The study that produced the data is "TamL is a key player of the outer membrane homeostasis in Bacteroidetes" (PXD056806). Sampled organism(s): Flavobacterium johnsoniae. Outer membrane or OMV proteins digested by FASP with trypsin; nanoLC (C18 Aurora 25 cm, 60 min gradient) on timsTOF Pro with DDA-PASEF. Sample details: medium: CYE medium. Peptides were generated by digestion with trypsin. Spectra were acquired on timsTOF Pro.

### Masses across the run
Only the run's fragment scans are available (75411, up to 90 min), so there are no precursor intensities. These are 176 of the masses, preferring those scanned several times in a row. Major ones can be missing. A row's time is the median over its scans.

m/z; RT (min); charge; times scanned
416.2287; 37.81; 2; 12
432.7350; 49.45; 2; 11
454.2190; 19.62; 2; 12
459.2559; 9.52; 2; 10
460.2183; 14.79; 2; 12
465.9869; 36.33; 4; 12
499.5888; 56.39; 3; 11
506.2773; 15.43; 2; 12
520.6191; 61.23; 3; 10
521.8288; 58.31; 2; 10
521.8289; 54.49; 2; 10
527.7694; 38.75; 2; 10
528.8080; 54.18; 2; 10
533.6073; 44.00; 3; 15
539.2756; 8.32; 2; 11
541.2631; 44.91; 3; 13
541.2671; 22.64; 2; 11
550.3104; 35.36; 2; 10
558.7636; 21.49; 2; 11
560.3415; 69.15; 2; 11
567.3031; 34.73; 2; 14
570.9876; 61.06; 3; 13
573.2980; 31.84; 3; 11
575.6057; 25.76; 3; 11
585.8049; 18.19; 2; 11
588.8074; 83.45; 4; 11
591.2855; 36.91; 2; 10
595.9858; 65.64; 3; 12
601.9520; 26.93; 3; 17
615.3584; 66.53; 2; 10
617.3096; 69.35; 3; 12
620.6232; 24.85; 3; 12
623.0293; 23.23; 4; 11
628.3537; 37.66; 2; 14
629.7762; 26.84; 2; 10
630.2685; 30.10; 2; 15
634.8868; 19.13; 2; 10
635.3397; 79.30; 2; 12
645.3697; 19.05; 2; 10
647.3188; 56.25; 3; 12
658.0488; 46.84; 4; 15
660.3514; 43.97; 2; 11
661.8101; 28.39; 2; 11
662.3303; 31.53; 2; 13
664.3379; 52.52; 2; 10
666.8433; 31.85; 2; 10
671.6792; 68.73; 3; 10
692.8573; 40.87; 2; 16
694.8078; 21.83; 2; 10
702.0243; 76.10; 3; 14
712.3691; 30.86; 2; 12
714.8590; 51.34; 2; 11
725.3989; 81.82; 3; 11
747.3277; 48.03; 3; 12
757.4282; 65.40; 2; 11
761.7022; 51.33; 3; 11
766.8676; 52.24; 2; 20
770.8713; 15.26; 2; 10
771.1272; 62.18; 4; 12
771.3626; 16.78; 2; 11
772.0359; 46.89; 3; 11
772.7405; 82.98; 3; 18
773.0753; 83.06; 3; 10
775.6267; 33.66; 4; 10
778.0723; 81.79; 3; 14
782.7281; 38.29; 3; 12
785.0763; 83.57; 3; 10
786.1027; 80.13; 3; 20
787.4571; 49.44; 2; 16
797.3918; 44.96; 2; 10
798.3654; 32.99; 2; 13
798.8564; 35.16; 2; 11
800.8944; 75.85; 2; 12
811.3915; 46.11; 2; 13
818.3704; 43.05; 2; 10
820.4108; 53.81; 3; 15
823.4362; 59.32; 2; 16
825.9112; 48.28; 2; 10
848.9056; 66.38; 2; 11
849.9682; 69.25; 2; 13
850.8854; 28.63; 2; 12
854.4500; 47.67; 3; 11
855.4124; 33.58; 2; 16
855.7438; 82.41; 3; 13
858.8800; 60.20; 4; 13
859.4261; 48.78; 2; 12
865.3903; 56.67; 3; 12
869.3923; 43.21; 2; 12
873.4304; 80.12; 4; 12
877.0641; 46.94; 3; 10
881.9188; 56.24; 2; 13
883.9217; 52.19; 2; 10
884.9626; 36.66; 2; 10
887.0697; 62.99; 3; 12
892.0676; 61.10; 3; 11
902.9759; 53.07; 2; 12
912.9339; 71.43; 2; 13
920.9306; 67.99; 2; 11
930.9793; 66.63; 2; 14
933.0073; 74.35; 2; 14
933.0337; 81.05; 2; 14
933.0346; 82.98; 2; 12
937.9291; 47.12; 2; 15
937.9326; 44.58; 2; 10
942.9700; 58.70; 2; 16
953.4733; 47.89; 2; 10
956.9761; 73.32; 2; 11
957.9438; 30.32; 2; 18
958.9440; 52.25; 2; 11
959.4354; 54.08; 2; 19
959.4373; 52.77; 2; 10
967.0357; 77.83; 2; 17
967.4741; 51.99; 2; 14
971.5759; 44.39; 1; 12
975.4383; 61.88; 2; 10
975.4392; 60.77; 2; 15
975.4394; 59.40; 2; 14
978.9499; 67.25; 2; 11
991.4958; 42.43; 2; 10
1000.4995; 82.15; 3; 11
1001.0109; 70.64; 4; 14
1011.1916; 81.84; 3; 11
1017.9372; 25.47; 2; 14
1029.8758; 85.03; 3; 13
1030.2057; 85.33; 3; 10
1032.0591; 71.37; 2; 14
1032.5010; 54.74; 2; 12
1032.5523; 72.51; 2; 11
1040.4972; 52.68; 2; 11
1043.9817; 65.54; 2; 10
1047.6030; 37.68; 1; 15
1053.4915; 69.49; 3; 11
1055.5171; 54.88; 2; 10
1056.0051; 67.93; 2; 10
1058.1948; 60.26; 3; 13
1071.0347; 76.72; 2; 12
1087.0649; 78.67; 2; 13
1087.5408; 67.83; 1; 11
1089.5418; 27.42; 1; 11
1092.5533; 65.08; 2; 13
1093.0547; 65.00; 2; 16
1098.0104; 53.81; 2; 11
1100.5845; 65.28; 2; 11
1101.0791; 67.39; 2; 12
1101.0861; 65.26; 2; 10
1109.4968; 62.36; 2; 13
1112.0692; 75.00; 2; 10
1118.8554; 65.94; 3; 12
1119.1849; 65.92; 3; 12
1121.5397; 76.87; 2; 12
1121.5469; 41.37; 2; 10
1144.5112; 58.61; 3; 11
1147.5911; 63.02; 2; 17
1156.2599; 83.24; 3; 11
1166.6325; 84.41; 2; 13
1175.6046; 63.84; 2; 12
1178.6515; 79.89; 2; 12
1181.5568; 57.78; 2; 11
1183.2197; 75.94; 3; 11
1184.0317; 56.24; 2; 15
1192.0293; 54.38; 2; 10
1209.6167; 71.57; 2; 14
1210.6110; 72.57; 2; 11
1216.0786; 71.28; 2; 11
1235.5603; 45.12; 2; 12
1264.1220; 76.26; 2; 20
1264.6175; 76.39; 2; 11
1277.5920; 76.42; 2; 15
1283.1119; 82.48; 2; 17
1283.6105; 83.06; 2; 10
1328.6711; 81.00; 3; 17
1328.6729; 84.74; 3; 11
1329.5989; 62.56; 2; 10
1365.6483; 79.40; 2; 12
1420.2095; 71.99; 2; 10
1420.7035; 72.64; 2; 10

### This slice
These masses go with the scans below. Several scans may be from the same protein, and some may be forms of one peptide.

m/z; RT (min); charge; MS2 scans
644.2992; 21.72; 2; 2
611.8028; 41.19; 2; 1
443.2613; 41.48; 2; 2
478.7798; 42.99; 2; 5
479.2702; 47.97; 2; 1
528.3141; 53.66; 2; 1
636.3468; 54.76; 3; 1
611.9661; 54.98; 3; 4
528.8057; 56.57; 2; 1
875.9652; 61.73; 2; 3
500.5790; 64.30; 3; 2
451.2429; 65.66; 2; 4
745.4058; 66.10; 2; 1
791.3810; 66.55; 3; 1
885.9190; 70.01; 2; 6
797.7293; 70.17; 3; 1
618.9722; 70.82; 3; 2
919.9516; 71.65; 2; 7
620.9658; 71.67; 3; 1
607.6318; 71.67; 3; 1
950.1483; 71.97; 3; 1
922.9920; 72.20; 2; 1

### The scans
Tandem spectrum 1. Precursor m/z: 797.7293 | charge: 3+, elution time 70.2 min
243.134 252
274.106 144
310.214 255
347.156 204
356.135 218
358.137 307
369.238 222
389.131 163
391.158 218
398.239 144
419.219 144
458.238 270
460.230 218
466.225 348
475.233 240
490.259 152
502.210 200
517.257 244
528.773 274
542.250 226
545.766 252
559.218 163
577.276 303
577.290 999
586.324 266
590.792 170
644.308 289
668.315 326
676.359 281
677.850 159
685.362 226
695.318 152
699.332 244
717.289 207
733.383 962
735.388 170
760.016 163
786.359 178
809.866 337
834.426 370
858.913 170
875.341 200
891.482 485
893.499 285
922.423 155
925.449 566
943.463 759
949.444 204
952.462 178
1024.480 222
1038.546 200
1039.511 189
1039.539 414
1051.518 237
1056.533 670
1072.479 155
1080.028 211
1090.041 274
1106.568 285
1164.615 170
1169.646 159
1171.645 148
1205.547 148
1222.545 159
Peptide candidates: {"ITIGSNGNWIIDGTDTGVSASGQK": "very likely"}
Assignments: [(577.290, "y6"), (733.383, "y8"), (943.463, "b9"), (1056.533, "b10"), (925.449, "b9-H2O"), (834.426, "y9"), (466.225, "y10-H2O++"), (668.315, "y14++"), (676.359, "y7"), (586.324, "b6"), (310.214, "b3-H2O"), (475.233, "y10++"), (1080.028, "y22-H2O++"), (949.444, "y10"), (1038.546, "b10-H2O"), (1039.511, "b10-NH3"), (389.131, "DGTD internal"), (1169.646, "b11"), (1222.545, "y13"), (490.259, "y5"), (1205.547, "y13-NH3"), (419.219, "y4")]

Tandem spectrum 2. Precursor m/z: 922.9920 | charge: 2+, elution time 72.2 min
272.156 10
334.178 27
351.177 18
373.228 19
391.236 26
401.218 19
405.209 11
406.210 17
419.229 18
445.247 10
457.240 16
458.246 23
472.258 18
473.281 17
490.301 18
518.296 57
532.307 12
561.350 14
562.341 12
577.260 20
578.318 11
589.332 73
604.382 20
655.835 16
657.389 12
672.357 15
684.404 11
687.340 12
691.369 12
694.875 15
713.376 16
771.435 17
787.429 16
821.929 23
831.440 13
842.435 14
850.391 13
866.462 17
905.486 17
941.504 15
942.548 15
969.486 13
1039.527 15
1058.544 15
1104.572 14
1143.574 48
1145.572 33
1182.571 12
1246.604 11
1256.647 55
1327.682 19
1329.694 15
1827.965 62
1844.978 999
Peptide candidates: {"LASFVAISDVQKEYFK": "near certain"}
Assignments: [(1844.978, "precursor"), (589.332, "b6"), (518.296, "b5"), (1256.647, "y10"), (1143.574, "y9"), (821.929, "y14-H2O++"), (1327.682, "y11"), (401.218, "b4-H2O"), (419.229, "b4"), (490.301, "a5"), (866.462, "y15++"), (771.435, "b8-H2O"), (457.240, "y3"), (655.835, "y11-NH3++"), (787.429, "y13++"), (694.875, "b13++"), (941.504, "y7"), (1039.527, "y8-NH3"), (842.435, "y6"), (405.209, "ASFV internal"), (684.404, "b7-H2O"), (272.156, "b3")]

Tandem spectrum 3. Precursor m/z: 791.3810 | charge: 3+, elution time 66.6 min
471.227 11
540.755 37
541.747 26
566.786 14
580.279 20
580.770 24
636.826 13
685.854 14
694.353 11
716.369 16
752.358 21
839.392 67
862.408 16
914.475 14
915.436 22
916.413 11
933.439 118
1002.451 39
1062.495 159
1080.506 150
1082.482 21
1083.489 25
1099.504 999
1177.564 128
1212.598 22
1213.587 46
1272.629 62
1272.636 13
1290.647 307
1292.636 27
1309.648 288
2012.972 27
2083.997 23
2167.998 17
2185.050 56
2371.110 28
Peptide candidates: unknown

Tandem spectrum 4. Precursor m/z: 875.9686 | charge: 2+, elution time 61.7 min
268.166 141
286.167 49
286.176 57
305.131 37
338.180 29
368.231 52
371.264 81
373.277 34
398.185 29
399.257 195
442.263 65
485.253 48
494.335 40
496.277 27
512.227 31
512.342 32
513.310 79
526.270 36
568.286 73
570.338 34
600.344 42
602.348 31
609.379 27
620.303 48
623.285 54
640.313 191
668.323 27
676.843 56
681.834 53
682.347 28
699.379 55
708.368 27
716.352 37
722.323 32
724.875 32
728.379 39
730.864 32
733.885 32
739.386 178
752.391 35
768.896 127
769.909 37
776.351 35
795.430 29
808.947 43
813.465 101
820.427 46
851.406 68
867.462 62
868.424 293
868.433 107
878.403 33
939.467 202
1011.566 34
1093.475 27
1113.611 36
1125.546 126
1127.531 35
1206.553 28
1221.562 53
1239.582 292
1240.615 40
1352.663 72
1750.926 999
Peptide candidates: {"ITAIINWAEVNNQHK": "near certain"}
Assignments: [(1750.926, "precursor"), (868.424, "y7"), (1239.582, "y10"), (939.467, "y8"), (399.257, "b4"), (640.313, "y5"), (739.386, "y6"), (268.166, "b3-H2O"), (768.896, "y13++"), (1125.546, "y9"), (371.264, "a4"), (1352.663, "y11"), (851.406, "y7-NH3"), (867.462, "precursor-NH3++"), (286.176, "b3"), (676.843, "y11++"), (623.285, "y5-NH3"), (1221.562, "y10-H2O"), (620.303, "y10++"), (494.335, "b5-H2O"), (526.270, "y4"), (512.342, "b5"), (724.875, "y12-NH3++"), (795.430, "b7-NH3"), (668.323, "y11-NH3++")]

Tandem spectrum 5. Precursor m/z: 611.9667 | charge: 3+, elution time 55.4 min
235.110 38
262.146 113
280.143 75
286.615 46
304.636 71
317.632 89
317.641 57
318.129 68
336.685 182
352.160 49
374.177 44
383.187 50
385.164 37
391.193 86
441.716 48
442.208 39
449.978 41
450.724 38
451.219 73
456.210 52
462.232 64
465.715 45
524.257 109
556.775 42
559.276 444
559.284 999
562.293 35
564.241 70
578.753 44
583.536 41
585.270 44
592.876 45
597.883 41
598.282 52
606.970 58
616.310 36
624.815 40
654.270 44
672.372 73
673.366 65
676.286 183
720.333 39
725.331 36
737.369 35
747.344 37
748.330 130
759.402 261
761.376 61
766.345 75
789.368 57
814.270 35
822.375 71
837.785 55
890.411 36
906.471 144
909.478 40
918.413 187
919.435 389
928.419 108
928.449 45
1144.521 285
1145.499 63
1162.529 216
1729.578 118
Peptide candidates: {"QGTNHNLYFSLPAESR": "near certain"}
Assignments: [(559.284, "y5"), (1144.521, "b10-H2O"), (759.402, "y7"), (1162.529, "b10"), (336.685, "y6++"), (906.471, "y8"), (748.330, "b7-NH3"), (262.146, "y2"), (928.419, "b8"), (391.193, "y3"), (280.143, "y5++"), (672.372, "y6"), (318.129, "b6-NH3++"), (462.232, "y4"), (1145.499, "b10-NH3"), (317.641, "b6-H2O++"), (456.210, "b8-NH3++"), (383.187, "b7++"), (374.177, "b7-H2O++"), (235.110, "FS internal"), (747.344, "b7-H2O")]

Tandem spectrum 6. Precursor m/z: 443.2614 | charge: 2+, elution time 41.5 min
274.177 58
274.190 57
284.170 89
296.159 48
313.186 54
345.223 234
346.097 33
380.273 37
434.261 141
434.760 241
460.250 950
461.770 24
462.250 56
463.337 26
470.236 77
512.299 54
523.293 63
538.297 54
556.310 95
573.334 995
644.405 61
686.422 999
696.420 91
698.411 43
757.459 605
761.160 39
Peptide candidates: {"QALLDAVR": "near certain"}
Assignments: [(686.422, "y6"), (573.334, "y5"), (460.250, "y4"), (757.459, "y7"), (345.223, "y3"), (556.310, "y5-NH3"), (523.293, "b5-H2O"), (274.190, "y2"), (313.186, "b3"), (296.159, "b3-NH3")]

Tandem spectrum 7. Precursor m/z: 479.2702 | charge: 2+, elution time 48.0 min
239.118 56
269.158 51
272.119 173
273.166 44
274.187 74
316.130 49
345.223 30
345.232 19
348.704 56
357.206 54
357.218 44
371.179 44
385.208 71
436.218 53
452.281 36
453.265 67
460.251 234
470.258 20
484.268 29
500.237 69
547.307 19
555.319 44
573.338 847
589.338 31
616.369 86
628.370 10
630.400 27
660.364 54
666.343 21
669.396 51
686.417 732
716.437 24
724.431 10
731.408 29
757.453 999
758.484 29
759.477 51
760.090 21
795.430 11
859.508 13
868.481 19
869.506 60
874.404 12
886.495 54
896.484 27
Against scan 6, the neutral mass is about 72.02 Da heavier. Recurring here: that scan's y2, y3, y4, y5, y6 and y7. Shifted by that mass: that scan's b3 to 385.208 (b4 here).
Peptide candidates: {"AQ[Deamidated]ALLDAVR": "near certain"}
Assignments: [(757.453, "y7"), (573.338, "y5"), (686.417, "y6"), (460.251, "y4"), (272.119, "b3"), (274.187, "y2"), (385.208, "b4"), (886.495, "y8"), (669.396, "y6-NH3"), (555.319, "y5-H2O"), (345.223, "y3"), (666.343, "b7-H2O"), (470.258, "precursor-H2O++"), (868.481, "y8-H2O")]

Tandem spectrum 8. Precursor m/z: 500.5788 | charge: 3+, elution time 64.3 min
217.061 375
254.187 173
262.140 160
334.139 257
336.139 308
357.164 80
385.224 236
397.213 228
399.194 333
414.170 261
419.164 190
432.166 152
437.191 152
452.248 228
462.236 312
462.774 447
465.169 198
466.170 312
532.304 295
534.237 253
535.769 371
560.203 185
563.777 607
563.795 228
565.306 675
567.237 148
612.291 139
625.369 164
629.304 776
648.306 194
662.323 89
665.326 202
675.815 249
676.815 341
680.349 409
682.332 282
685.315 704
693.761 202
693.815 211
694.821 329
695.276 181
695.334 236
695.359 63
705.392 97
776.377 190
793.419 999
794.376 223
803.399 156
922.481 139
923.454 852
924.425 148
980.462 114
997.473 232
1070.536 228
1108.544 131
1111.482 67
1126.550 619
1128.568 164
Peptide candidates: {"IEMGFEIDRFDK": "near certain"}
Assignments: [(793.419, "y6"), (629.304, "y10++"), (685.315, "y11-NH3++"), (565.306, "y4"), (1126.550, "y9"), (563.777, "y9++"), (680.349, "y5"), (336.139, "MGF internal"), (334.139, "GFE internal"), (397.213, "y6++"), (693.815, "y11++"), (262.140, "y2"), (922.481, "y7"), (1108.544, "y9-H2O"), (662.323, "y5-H2O")]

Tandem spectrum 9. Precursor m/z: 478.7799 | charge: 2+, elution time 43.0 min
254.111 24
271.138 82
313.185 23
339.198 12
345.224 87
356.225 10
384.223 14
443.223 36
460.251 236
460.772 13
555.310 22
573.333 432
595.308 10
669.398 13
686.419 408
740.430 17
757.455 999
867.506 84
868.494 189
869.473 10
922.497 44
Against scan 7, the neutral mass is about 0.98 Da lighter. Shared peaks include scan 7's y3, y4, y5, y6 and y7. Moved by the same mass: scan 7's b3 to 271.138, b4 to 384.223.
Peptide candidates: {"AQALLDAVR": "near certain"}
Assignments: [(757.455, "y7"), (573.333, "y5"), (686.419, "y6"), (460.251, "y4"), (868.494, "y8-NH3"), (345.224, "y3"), (867.506, "y8-H2O"), (271.138, "b3"), (443.223, "y4-NH3"), (254.111, "b3-NH3"), (313.185, "QAL internal"), (740.430, "y7-NH3"), (384.223, "b4"), (669.398, "y6-NH3"), (595.308, "b6-NH3")]

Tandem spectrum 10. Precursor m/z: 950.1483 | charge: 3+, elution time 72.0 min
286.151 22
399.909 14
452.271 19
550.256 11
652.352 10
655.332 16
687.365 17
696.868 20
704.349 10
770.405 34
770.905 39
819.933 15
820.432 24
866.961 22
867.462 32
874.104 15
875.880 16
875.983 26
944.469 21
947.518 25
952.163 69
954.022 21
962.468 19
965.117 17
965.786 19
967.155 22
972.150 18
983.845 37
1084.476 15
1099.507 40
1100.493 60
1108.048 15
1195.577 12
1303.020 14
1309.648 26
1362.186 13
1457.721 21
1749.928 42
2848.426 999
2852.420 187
Peptide candidates: {"LAFKGFTANKNEAFPIPYSEFNNTK": "toss-up"}
Assignments: [(2848.426, "precursor"), (1749.928, "b16"), (1099.507, "y9"), (770.905, "b14++ M+1"), (770.405, "b14++"), (867.462, "b16-NH3++ M+1"), (1309.648, "y11"), (866.961, "b16-NH3++"), (944.469, "precursor-NH3+++"), (696.868, "b13++"), (655.332, "y11++"), (1195.577, "y10-NH3"), (550.256, "y9++"), (652.352, "b12-H2O++")]

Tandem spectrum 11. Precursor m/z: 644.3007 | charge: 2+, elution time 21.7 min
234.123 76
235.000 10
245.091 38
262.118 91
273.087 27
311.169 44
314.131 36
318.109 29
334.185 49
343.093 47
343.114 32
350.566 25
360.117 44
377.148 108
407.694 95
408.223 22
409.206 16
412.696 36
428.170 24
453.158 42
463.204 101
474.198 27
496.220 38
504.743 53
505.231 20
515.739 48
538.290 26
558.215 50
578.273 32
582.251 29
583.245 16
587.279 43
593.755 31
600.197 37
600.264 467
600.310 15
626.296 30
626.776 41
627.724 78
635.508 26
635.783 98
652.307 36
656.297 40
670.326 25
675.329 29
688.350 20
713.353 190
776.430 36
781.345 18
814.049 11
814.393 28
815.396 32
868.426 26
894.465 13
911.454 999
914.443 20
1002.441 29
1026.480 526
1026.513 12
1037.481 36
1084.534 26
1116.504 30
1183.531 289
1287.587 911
Peptide candidates: {"NFDPTIHC[Carbamidomethyl]QR": "near certain"}
Assignments: [(911.454, "y7"), (1287.587, "precursor"), (1026.480, "y8"), (600.264, "y4"), (713.353, "y5"), (377.148, "b3"), (463.204, "y3"), (635.783, "precursor-NH3++"), (262.118, "b2"), (234.123, "a2"), (504.743, "y8-H2O++"), (558.215, "b5-NH3"), (360.117, "b3-NH3"), (587.279, "y9++"), (245.091, "b2-NH3"), (578.273, "y9-H2O++"), (814.393, "y6"), (474.198, "b4"), (670.326, "b6-H2O"), (505.231, "y8-NH3++"), (583.245, "y4-NH3")]

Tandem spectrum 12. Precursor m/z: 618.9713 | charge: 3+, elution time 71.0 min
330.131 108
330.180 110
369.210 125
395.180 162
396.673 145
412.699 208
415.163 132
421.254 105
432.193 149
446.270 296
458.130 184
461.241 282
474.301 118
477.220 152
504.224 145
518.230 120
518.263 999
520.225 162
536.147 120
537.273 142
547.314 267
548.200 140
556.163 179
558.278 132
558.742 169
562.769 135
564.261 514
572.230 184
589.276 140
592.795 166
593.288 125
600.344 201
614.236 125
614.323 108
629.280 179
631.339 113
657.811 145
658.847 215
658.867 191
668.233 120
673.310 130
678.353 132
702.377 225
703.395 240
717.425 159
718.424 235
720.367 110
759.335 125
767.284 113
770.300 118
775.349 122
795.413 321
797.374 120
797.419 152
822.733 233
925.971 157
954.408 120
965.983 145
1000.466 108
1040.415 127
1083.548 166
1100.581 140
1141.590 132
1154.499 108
Peptide candidates: {"LADTYLM[Oxidation]EAEALGGTGAR": "toss-up"}
Assignments: [(518.263, "y6"), (564.261, "b5"), (461.241, "y5"), (702.377, "y8"), (614.323, "y7-NH3")]

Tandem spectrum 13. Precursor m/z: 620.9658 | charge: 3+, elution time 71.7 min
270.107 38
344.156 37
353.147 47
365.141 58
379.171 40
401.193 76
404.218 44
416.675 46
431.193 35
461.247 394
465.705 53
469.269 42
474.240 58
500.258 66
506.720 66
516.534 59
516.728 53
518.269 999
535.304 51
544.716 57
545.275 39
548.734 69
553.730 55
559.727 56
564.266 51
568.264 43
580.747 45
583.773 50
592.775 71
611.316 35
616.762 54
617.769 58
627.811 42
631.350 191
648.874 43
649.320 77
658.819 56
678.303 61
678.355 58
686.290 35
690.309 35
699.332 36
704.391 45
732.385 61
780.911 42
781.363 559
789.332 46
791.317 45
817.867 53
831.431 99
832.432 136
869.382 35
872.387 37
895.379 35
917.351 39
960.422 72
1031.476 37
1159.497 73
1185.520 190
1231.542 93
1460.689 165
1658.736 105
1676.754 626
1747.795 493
Peptide candidates: {"LADTYLMEAEALGGTGAR and a sodium ion in place of a proton (+21.982 Da), position not fixed by the fragments": "very likely"}
Assignments: [(518.269, "y6"), (1676.754, "y16"), (781.363, "y15++"), (1747.795, "y17"), (461.247, "y5"), (631.350, "y7"), (1460.689, "y14"), (1658.736, "y16-H2O"), (831.431, "y9"), (649.320, "y13++"), (1159.497, "b10"), (592.775, "y12++"), (500.258, "y6-H2O"), (564.266, "b5"), (583.773, "y12-H2O++")]

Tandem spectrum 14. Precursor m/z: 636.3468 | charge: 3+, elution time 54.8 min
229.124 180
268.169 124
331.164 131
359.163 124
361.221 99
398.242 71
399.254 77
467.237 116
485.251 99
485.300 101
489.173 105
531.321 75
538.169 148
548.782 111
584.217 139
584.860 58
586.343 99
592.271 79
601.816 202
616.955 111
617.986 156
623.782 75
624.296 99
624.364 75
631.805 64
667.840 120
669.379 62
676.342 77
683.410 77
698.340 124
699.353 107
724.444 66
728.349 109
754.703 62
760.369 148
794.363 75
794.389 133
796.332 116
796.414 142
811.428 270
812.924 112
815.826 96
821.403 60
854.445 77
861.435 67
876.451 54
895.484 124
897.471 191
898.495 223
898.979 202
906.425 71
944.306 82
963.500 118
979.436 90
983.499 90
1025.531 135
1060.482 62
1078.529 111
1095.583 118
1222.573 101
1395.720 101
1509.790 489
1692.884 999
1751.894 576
Against scan 4, this peptide measures about 156.10 Da heavier. Recurring here: scan 4's b4. Shifted by that mass, divided by the ion's charge: that scan's y5 to 796.414 (y6 here), y6 to 895.484 (y7 here), y10++ to 698.340 (y11++ here).
Peptide candidates: {"ITAIINWAEVNNQHKR": "near certain"}
Assignments: [(1692.884, "y14"), (811.428, "y13++"), (897.471, "y15++"), (796.414, "y6"), (794.389, "b14-NH3++"), (698.340, "y11++"), (895.484, "y7"), (1078.529, "y9-NH3"), (485.251, "INWA internal"), (399.254, "b4")]

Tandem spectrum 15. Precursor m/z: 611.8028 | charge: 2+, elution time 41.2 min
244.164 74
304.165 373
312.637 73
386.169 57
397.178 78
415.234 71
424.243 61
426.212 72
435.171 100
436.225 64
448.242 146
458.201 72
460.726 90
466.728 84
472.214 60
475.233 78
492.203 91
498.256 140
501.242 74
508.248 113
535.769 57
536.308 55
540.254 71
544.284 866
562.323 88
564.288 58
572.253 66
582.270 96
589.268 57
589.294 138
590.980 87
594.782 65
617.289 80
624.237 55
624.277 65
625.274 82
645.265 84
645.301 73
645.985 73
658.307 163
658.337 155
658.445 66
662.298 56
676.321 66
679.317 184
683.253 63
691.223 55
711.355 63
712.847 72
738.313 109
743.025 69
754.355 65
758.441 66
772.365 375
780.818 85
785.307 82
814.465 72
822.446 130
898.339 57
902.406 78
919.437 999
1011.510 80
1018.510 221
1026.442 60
Peptide candidates: {"GFVFNNPNASR": "near certain"}
Assignments: [(919.437, "y8"), (544.284, "y5"), (772.365, "y7"), (304.165, "b3"), (1018.510, "y9"), (679.317, "b6"), (658.337, "y6"), (475.233, "VFNN internal"), (902.406, "y8-NH3"), (501.242, "y9-NH3++"), (754.355, "y7-H2O"), (662.298, "b6-NH3")]

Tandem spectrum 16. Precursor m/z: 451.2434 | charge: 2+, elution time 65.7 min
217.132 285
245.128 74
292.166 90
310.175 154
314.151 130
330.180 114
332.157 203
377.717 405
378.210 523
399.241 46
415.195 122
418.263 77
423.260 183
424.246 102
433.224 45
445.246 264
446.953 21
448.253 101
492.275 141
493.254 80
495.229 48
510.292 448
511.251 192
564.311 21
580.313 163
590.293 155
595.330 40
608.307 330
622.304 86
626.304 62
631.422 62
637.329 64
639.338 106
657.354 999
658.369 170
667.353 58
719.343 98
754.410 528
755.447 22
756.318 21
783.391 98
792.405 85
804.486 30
Peptide candidates: {"FPFSLYK": "near certain"}
Assignments: [(657.354, "y5"), (754.410, "y6"), (510.292, "y4"), (377.717, "y6++"), (608.307, "PFSLY internal"), (217.132, "a2"), (445.246, "PFSL internal"), (332.157, "PFS internal"), (511.251, "FSLY internal"), (423.260, "y3"), (310.175, "y2"), (492.275, "y4-H2O"), (314.151, "PFS-H2O internal"), (639.338, "y5-H2O"), (292.166, "y2-H2O"), (245.128, "b2")]

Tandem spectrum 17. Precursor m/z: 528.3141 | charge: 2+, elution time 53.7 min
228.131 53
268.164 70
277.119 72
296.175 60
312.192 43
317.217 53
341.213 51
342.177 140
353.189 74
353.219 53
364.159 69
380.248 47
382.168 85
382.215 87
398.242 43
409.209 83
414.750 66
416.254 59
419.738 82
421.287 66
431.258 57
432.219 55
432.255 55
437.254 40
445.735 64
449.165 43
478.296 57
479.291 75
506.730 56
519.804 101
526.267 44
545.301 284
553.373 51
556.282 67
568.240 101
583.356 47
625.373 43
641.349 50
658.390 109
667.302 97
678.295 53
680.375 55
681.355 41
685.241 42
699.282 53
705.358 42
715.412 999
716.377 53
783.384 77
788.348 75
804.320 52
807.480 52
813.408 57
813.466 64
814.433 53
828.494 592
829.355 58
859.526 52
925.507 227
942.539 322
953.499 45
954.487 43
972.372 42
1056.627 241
Peptide candidates: {"INLGLNGGIGK": "near certain"}
Assignments: [(715.412, "y8"), (828.494, "y9"), (942.539, "y10"), (545.301, "y6"), (925.507, "y10-NH3"), (342.177, "GLNG internal"), (658.390, "y7"), (519.804, "precursor-NH3++"), (414.750, "y9++"), (431.258, "y5"), (317.217, "y3"), (228.131, "b2"), (341.213, "b3"), (641.349, "y7-NH3"), (625.373, "b6"), (398.242, "b4")]

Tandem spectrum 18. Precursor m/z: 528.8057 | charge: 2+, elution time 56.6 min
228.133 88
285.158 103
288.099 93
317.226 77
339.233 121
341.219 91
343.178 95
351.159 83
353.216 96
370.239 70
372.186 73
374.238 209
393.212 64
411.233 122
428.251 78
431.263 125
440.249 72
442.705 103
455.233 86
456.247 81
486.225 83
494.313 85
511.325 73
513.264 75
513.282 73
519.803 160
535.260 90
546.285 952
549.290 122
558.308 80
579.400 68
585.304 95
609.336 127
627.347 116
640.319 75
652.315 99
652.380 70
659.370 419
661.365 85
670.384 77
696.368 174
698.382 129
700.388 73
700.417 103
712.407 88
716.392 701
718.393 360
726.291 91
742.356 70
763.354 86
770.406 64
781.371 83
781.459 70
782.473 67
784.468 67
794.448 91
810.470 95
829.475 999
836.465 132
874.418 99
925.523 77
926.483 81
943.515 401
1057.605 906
Against scan 17, the neutral mass is about 0.98 Da heavier. Shared peaks include scan 17's b2, b3 and y5. Moved by the same mass: scan 17's y6 to 546.285, y7 to 659.370, y8 to 716.392, y9 to 829.475, y10 to 943.515.
Peptide candidates: {"INLGLN[Deamidated]GGIGK": "near certain"}
Assignments: [(829.475, "y9"), (546.285, "y6"), (716.392, "y8"), (659.370, "y7"), (943.515, "y10"), (374.238, "y4"), (519.803, "precursor-H2O++"), (431.263, "y5"), (341.219, "b3"), (228.133, "b2"), (926.483, "y10-NH3"), (511.325, "b5")]

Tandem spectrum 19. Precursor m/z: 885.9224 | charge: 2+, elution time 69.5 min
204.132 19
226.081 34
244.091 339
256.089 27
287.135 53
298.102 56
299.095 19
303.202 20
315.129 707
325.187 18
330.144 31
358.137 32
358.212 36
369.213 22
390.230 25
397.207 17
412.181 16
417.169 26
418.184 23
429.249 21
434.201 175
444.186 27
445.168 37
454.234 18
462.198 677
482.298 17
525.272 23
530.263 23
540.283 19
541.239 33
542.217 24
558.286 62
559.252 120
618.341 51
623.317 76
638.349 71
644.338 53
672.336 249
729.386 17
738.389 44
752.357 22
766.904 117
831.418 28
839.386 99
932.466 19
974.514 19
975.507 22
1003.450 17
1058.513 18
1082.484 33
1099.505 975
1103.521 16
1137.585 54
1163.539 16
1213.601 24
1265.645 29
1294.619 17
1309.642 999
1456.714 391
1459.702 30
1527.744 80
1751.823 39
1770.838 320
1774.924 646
Peptide candidates: {"NEAFPIPYSEFNNTK": "near certain"}
Assignments: [(1309.642, "y11"), (1099.505, "y9"), (315.129, "b3"), (462.198, "b4"), (1456.714, "y12"), (244.091, "b2"), (1770.838, "precursor"), (672.336, "b6"), (434.201, "a4"), (559.252, "b5"), (839.386, "y7"), (1527.744, "y13"), (623.317, "y5"), (298.102, "b3-NH3"), (287.135, "a3"), (644.338, "a6"), (445.168, "b4-NH3"), (358.212, "FPI internal"), (226.081, "b2-H2O"), (541.239, "b5-H2O"), (1082.484, "y9-NH3"), (330.144, "NNT internal"), (444.186, "b4-H2O"), (542.217, "b5-NH3"), (752.357, "y6"), (429.249, "AFPI internal")]

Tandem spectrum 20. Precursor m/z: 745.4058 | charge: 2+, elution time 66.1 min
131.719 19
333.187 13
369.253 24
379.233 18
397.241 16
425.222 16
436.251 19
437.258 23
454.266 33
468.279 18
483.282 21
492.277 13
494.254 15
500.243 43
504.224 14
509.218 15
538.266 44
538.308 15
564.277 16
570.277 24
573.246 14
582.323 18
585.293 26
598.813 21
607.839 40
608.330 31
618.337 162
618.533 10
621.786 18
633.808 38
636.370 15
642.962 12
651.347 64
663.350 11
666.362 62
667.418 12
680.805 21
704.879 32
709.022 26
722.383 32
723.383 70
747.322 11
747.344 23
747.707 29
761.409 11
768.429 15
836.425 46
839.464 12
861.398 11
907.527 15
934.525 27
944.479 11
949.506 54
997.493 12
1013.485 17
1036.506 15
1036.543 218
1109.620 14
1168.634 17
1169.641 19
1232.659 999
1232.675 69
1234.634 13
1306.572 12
Peptide candidates: {"ASVPVSLNAIYAER": "near certain"}
Assignments: [(1232.659, "y11"), (1036.543, "y9"), (651.347, "y5"), (666.362, "y12++"), (949.506, "y8"), (836.425, "y7"), (538.266, "y4"), (454.266, "b5"), (722.383, "y6"), (608.330, "y11-NH3++"), (934.525, "b10-H2O"), (436.251, "b5-H2O"), (1169.641, "b12-H2O M+1"), (582.323, "PVSLNA internal"), (1168.634, "b12-H2O"), (768.429, "b8"), (636.370, "b7-H2O"), (839.464, "b9")]

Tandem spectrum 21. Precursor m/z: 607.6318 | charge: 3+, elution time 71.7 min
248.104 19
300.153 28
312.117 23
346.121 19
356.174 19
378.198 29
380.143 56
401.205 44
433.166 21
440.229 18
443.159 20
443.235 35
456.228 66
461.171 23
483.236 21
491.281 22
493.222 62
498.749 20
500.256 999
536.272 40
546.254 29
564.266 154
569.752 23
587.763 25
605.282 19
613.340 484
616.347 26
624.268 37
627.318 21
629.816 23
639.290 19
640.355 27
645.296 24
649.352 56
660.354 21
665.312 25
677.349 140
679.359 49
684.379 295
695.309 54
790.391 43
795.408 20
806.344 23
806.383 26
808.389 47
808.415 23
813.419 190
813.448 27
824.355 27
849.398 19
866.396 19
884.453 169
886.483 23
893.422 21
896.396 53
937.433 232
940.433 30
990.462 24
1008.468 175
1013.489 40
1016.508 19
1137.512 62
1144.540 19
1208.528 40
Peptide candidates: {"LADTYLMEAEALGGT[Dehydrated]GAR": "likely"}
Assignments: [(500.256, "y6"), (613.340, "y7"), (684.379, "y8"), (937.433, "b8"), (813.419, "y9"), (1008.468, "b9"), (884.453, "y10"), (564.266, "b5"), (677.349, "b6"), (1137.512, "b10"), (380.143, "DTY internal"), (649.352, "a6"), (808.389, "b7"), (401.205, "b4"), (536.272, "a5"), (443.235, "y5"), (546.254, "b5-H2O"), (300.153, "b3"), (990.462, "b9-H2O"), (461.171, "MEAE internal"), (795.408, "y9-H2O"), (1144.540, "y12")]

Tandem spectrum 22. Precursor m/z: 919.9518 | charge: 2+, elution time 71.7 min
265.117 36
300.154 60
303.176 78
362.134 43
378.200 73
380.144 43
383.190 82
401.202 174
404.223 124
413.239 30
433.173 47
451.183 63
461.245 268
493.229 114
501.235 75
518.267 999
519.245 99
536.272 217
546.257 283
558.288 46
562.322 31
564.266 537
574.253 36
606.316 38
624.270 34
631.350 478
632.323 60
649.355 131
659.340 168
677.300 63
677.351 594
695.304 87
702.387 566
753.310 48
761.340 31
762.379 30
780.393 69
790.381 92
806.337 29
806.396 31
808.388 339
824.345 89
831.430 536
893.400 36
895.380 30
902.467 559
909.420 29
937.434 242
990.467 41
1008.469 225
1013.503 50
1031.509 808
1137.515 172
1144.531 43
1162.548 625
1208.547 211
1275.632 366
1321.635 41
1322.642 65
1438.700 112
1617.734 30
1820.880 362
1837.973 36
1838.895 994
Relative to scan 13, this peptide measures about 21.99 Da lighter. Recurring here: that scan's b5, y5, y6, y7 and y9. Moved by the same mass: that scan's b10 to 1137.515, y14 to 1438.700.
Peptide candidates: {"LADTYLMEAEALGGTGAR": "near certain"}
Assignments: [(518.267, "y6"), (1838.895, "precursor"), (1031.509, "y11"), (1162.548, "y12"), (677.351, "b6"), (702.387, "y8"), (902.467, "y10"), (564.266, "b5"), (831.430, "y9"), (631.350, "y7"), (1275.632, "y13"), (808.388, "b7"), (546.257, "b5-H2O"), (461.245, "y5"), (937.434, "b8"), (1008.469, "b9"), (536.272, "a5"), (1208.547, "b11"), (401.202, "b4"), (1137.515, "b10"), (659.340, "b6-H2O"), (649.355, "a6"), (404.223, "y4"), (493.229, "DTYL internal"), (1438.700, "y14"), (790.381, "b7-H2O"), (383.190, "b4-H2O"), (303.176, "y3"), (501.235, "y6-NH3"), (378.200, "TYL internal"), (780.393, "a7"), (1322.642, "b12 M+1"), (451.183, "ADTY internal"), (300.154, "b3"), (1013.503, "y11-H2O"), (1144.531, "y12-H2O"), (362.134, "DTY-H2O internal"), (380.144, "DTY internal"), (1321.635, "b12"), (265.117, "TY internal")]

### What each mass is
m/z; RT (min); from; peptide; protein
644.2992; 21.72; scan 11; NFDPTIHC[Carbamidomethyl]QR; GTP cyclohydrolase (A0A1M5NY42)
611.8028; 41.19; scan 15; GFVFNNPNASR; Iron-sulfur cluster assembly protein (A0A1M5H9M5)
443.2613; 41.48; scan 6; QALLDAVR; Starch-binding associating with outer membrane (A0A1M5GES7)
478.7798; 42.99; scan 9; AQALLDAVR; Starch-binding associating with outer membrane (A0A1M5GES7)
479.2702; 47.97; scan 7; AQ[Deamidated]ALLDAVR; Starch-binding associating with outer membrane (A0A1M5GES7)
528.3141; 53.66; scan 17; INLGLNGGIGK; Phosphate-selective porin O and P (A5FNS6)
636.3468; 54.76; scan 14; ITAIINWAEVNNQHKR; GTP cyclohydrolase (A0A1M5NY42)
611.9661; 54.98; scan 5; QGTNHNLYFSLPAESR; Phosphate-selective porin O and P (A5FNS6)
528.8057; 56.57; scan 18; INLGLN[Deamidated]GGIGK; Phosphate-selective porin O and P (A5FNS6)
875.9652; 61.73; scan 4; ITAIINWAEVNNQHK; GTP cyclohydrolase (A0A1M5NY42)
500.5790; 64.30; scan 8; IEMGFEIDRFDK; Phosphate-selective porin O and P (A5FNS6)
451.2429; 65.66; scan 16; FPFSLYK; GTP cyclohydrolase (A0A1M5NY42)
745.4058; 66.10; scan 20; ASVPVSLNAIYAER; Starch-binding associating with outer membrane (A0A1M5GES7)
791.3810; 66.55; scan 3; unknown; -
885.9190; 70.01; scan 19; NEAFPIPYSEFNNTK; Starch-binding associating with outer membrane (A0A1M5GES7)
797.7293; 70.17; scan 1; ITIGSNGNWIIDGTDTGVSASGQK; PKD domain containing protein (A5FIR6)
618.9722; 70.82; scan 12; LADTYLM[Oxidation]EAEALGGTGAR (uncertain); Starch-binding associating with outer membrane (A0A1M5GES7), if the peptide is right
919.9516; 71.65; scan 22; LADTYLMEAEALGGTGAR; Starch-binding associating with outer membrane (A0A1M5GES7)
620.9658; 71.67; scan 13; LADTYLMEAEALGGTGAR and a sodium ion in place of a proton (+21.982 Da), position not fixed by the fragments; Starch-binding associating with outer membrane (A0A1M5GES7)
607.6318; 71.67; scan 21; LADTYLMEAEALGGT[Dehydrated]GAR (uncertain); Starch-binding associating with outer membrane (A0A1M5GES7), if the peptide is right
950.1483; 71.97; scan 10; LAFKGFTANKNEAFPIPYSEFNNTK (uncertain); Starch-binding associating with outer membrane (A0A1M5GES7), if the peptide is right
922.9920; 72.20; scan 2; LASFVAISDVQKEYFK; GTP cyclohydrolase (A0A1M5NY42)

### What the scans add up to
- Scans 2, 4, 11, 14 and 16: 5 peptides of GTP cyclohydrolase (SAMN05444388_105167, A0A1M5NY42). These scans cover residues 19-25, 70-85, 226-241 and 356-365 of its 372 residues.
- Scans 5, 8, 17 and 18: 3 peptides of Phosphate-selective porin O and P (Fjoh_0105, A5FNS6). These scans cover residues 223-233, 266-281 and 350-361 of its 382 residues.
- Scans 6, 7, 9, 13, 19, 20 and 22: 5 peptides of Starch-binding associating with outer membrane (SAMN05444388_101373, A0A1M5GES7). These scans cover residues 411-437, 443-456 and 490-504 of its 511 residues. Scans 10, 12 and 21 may belong here too.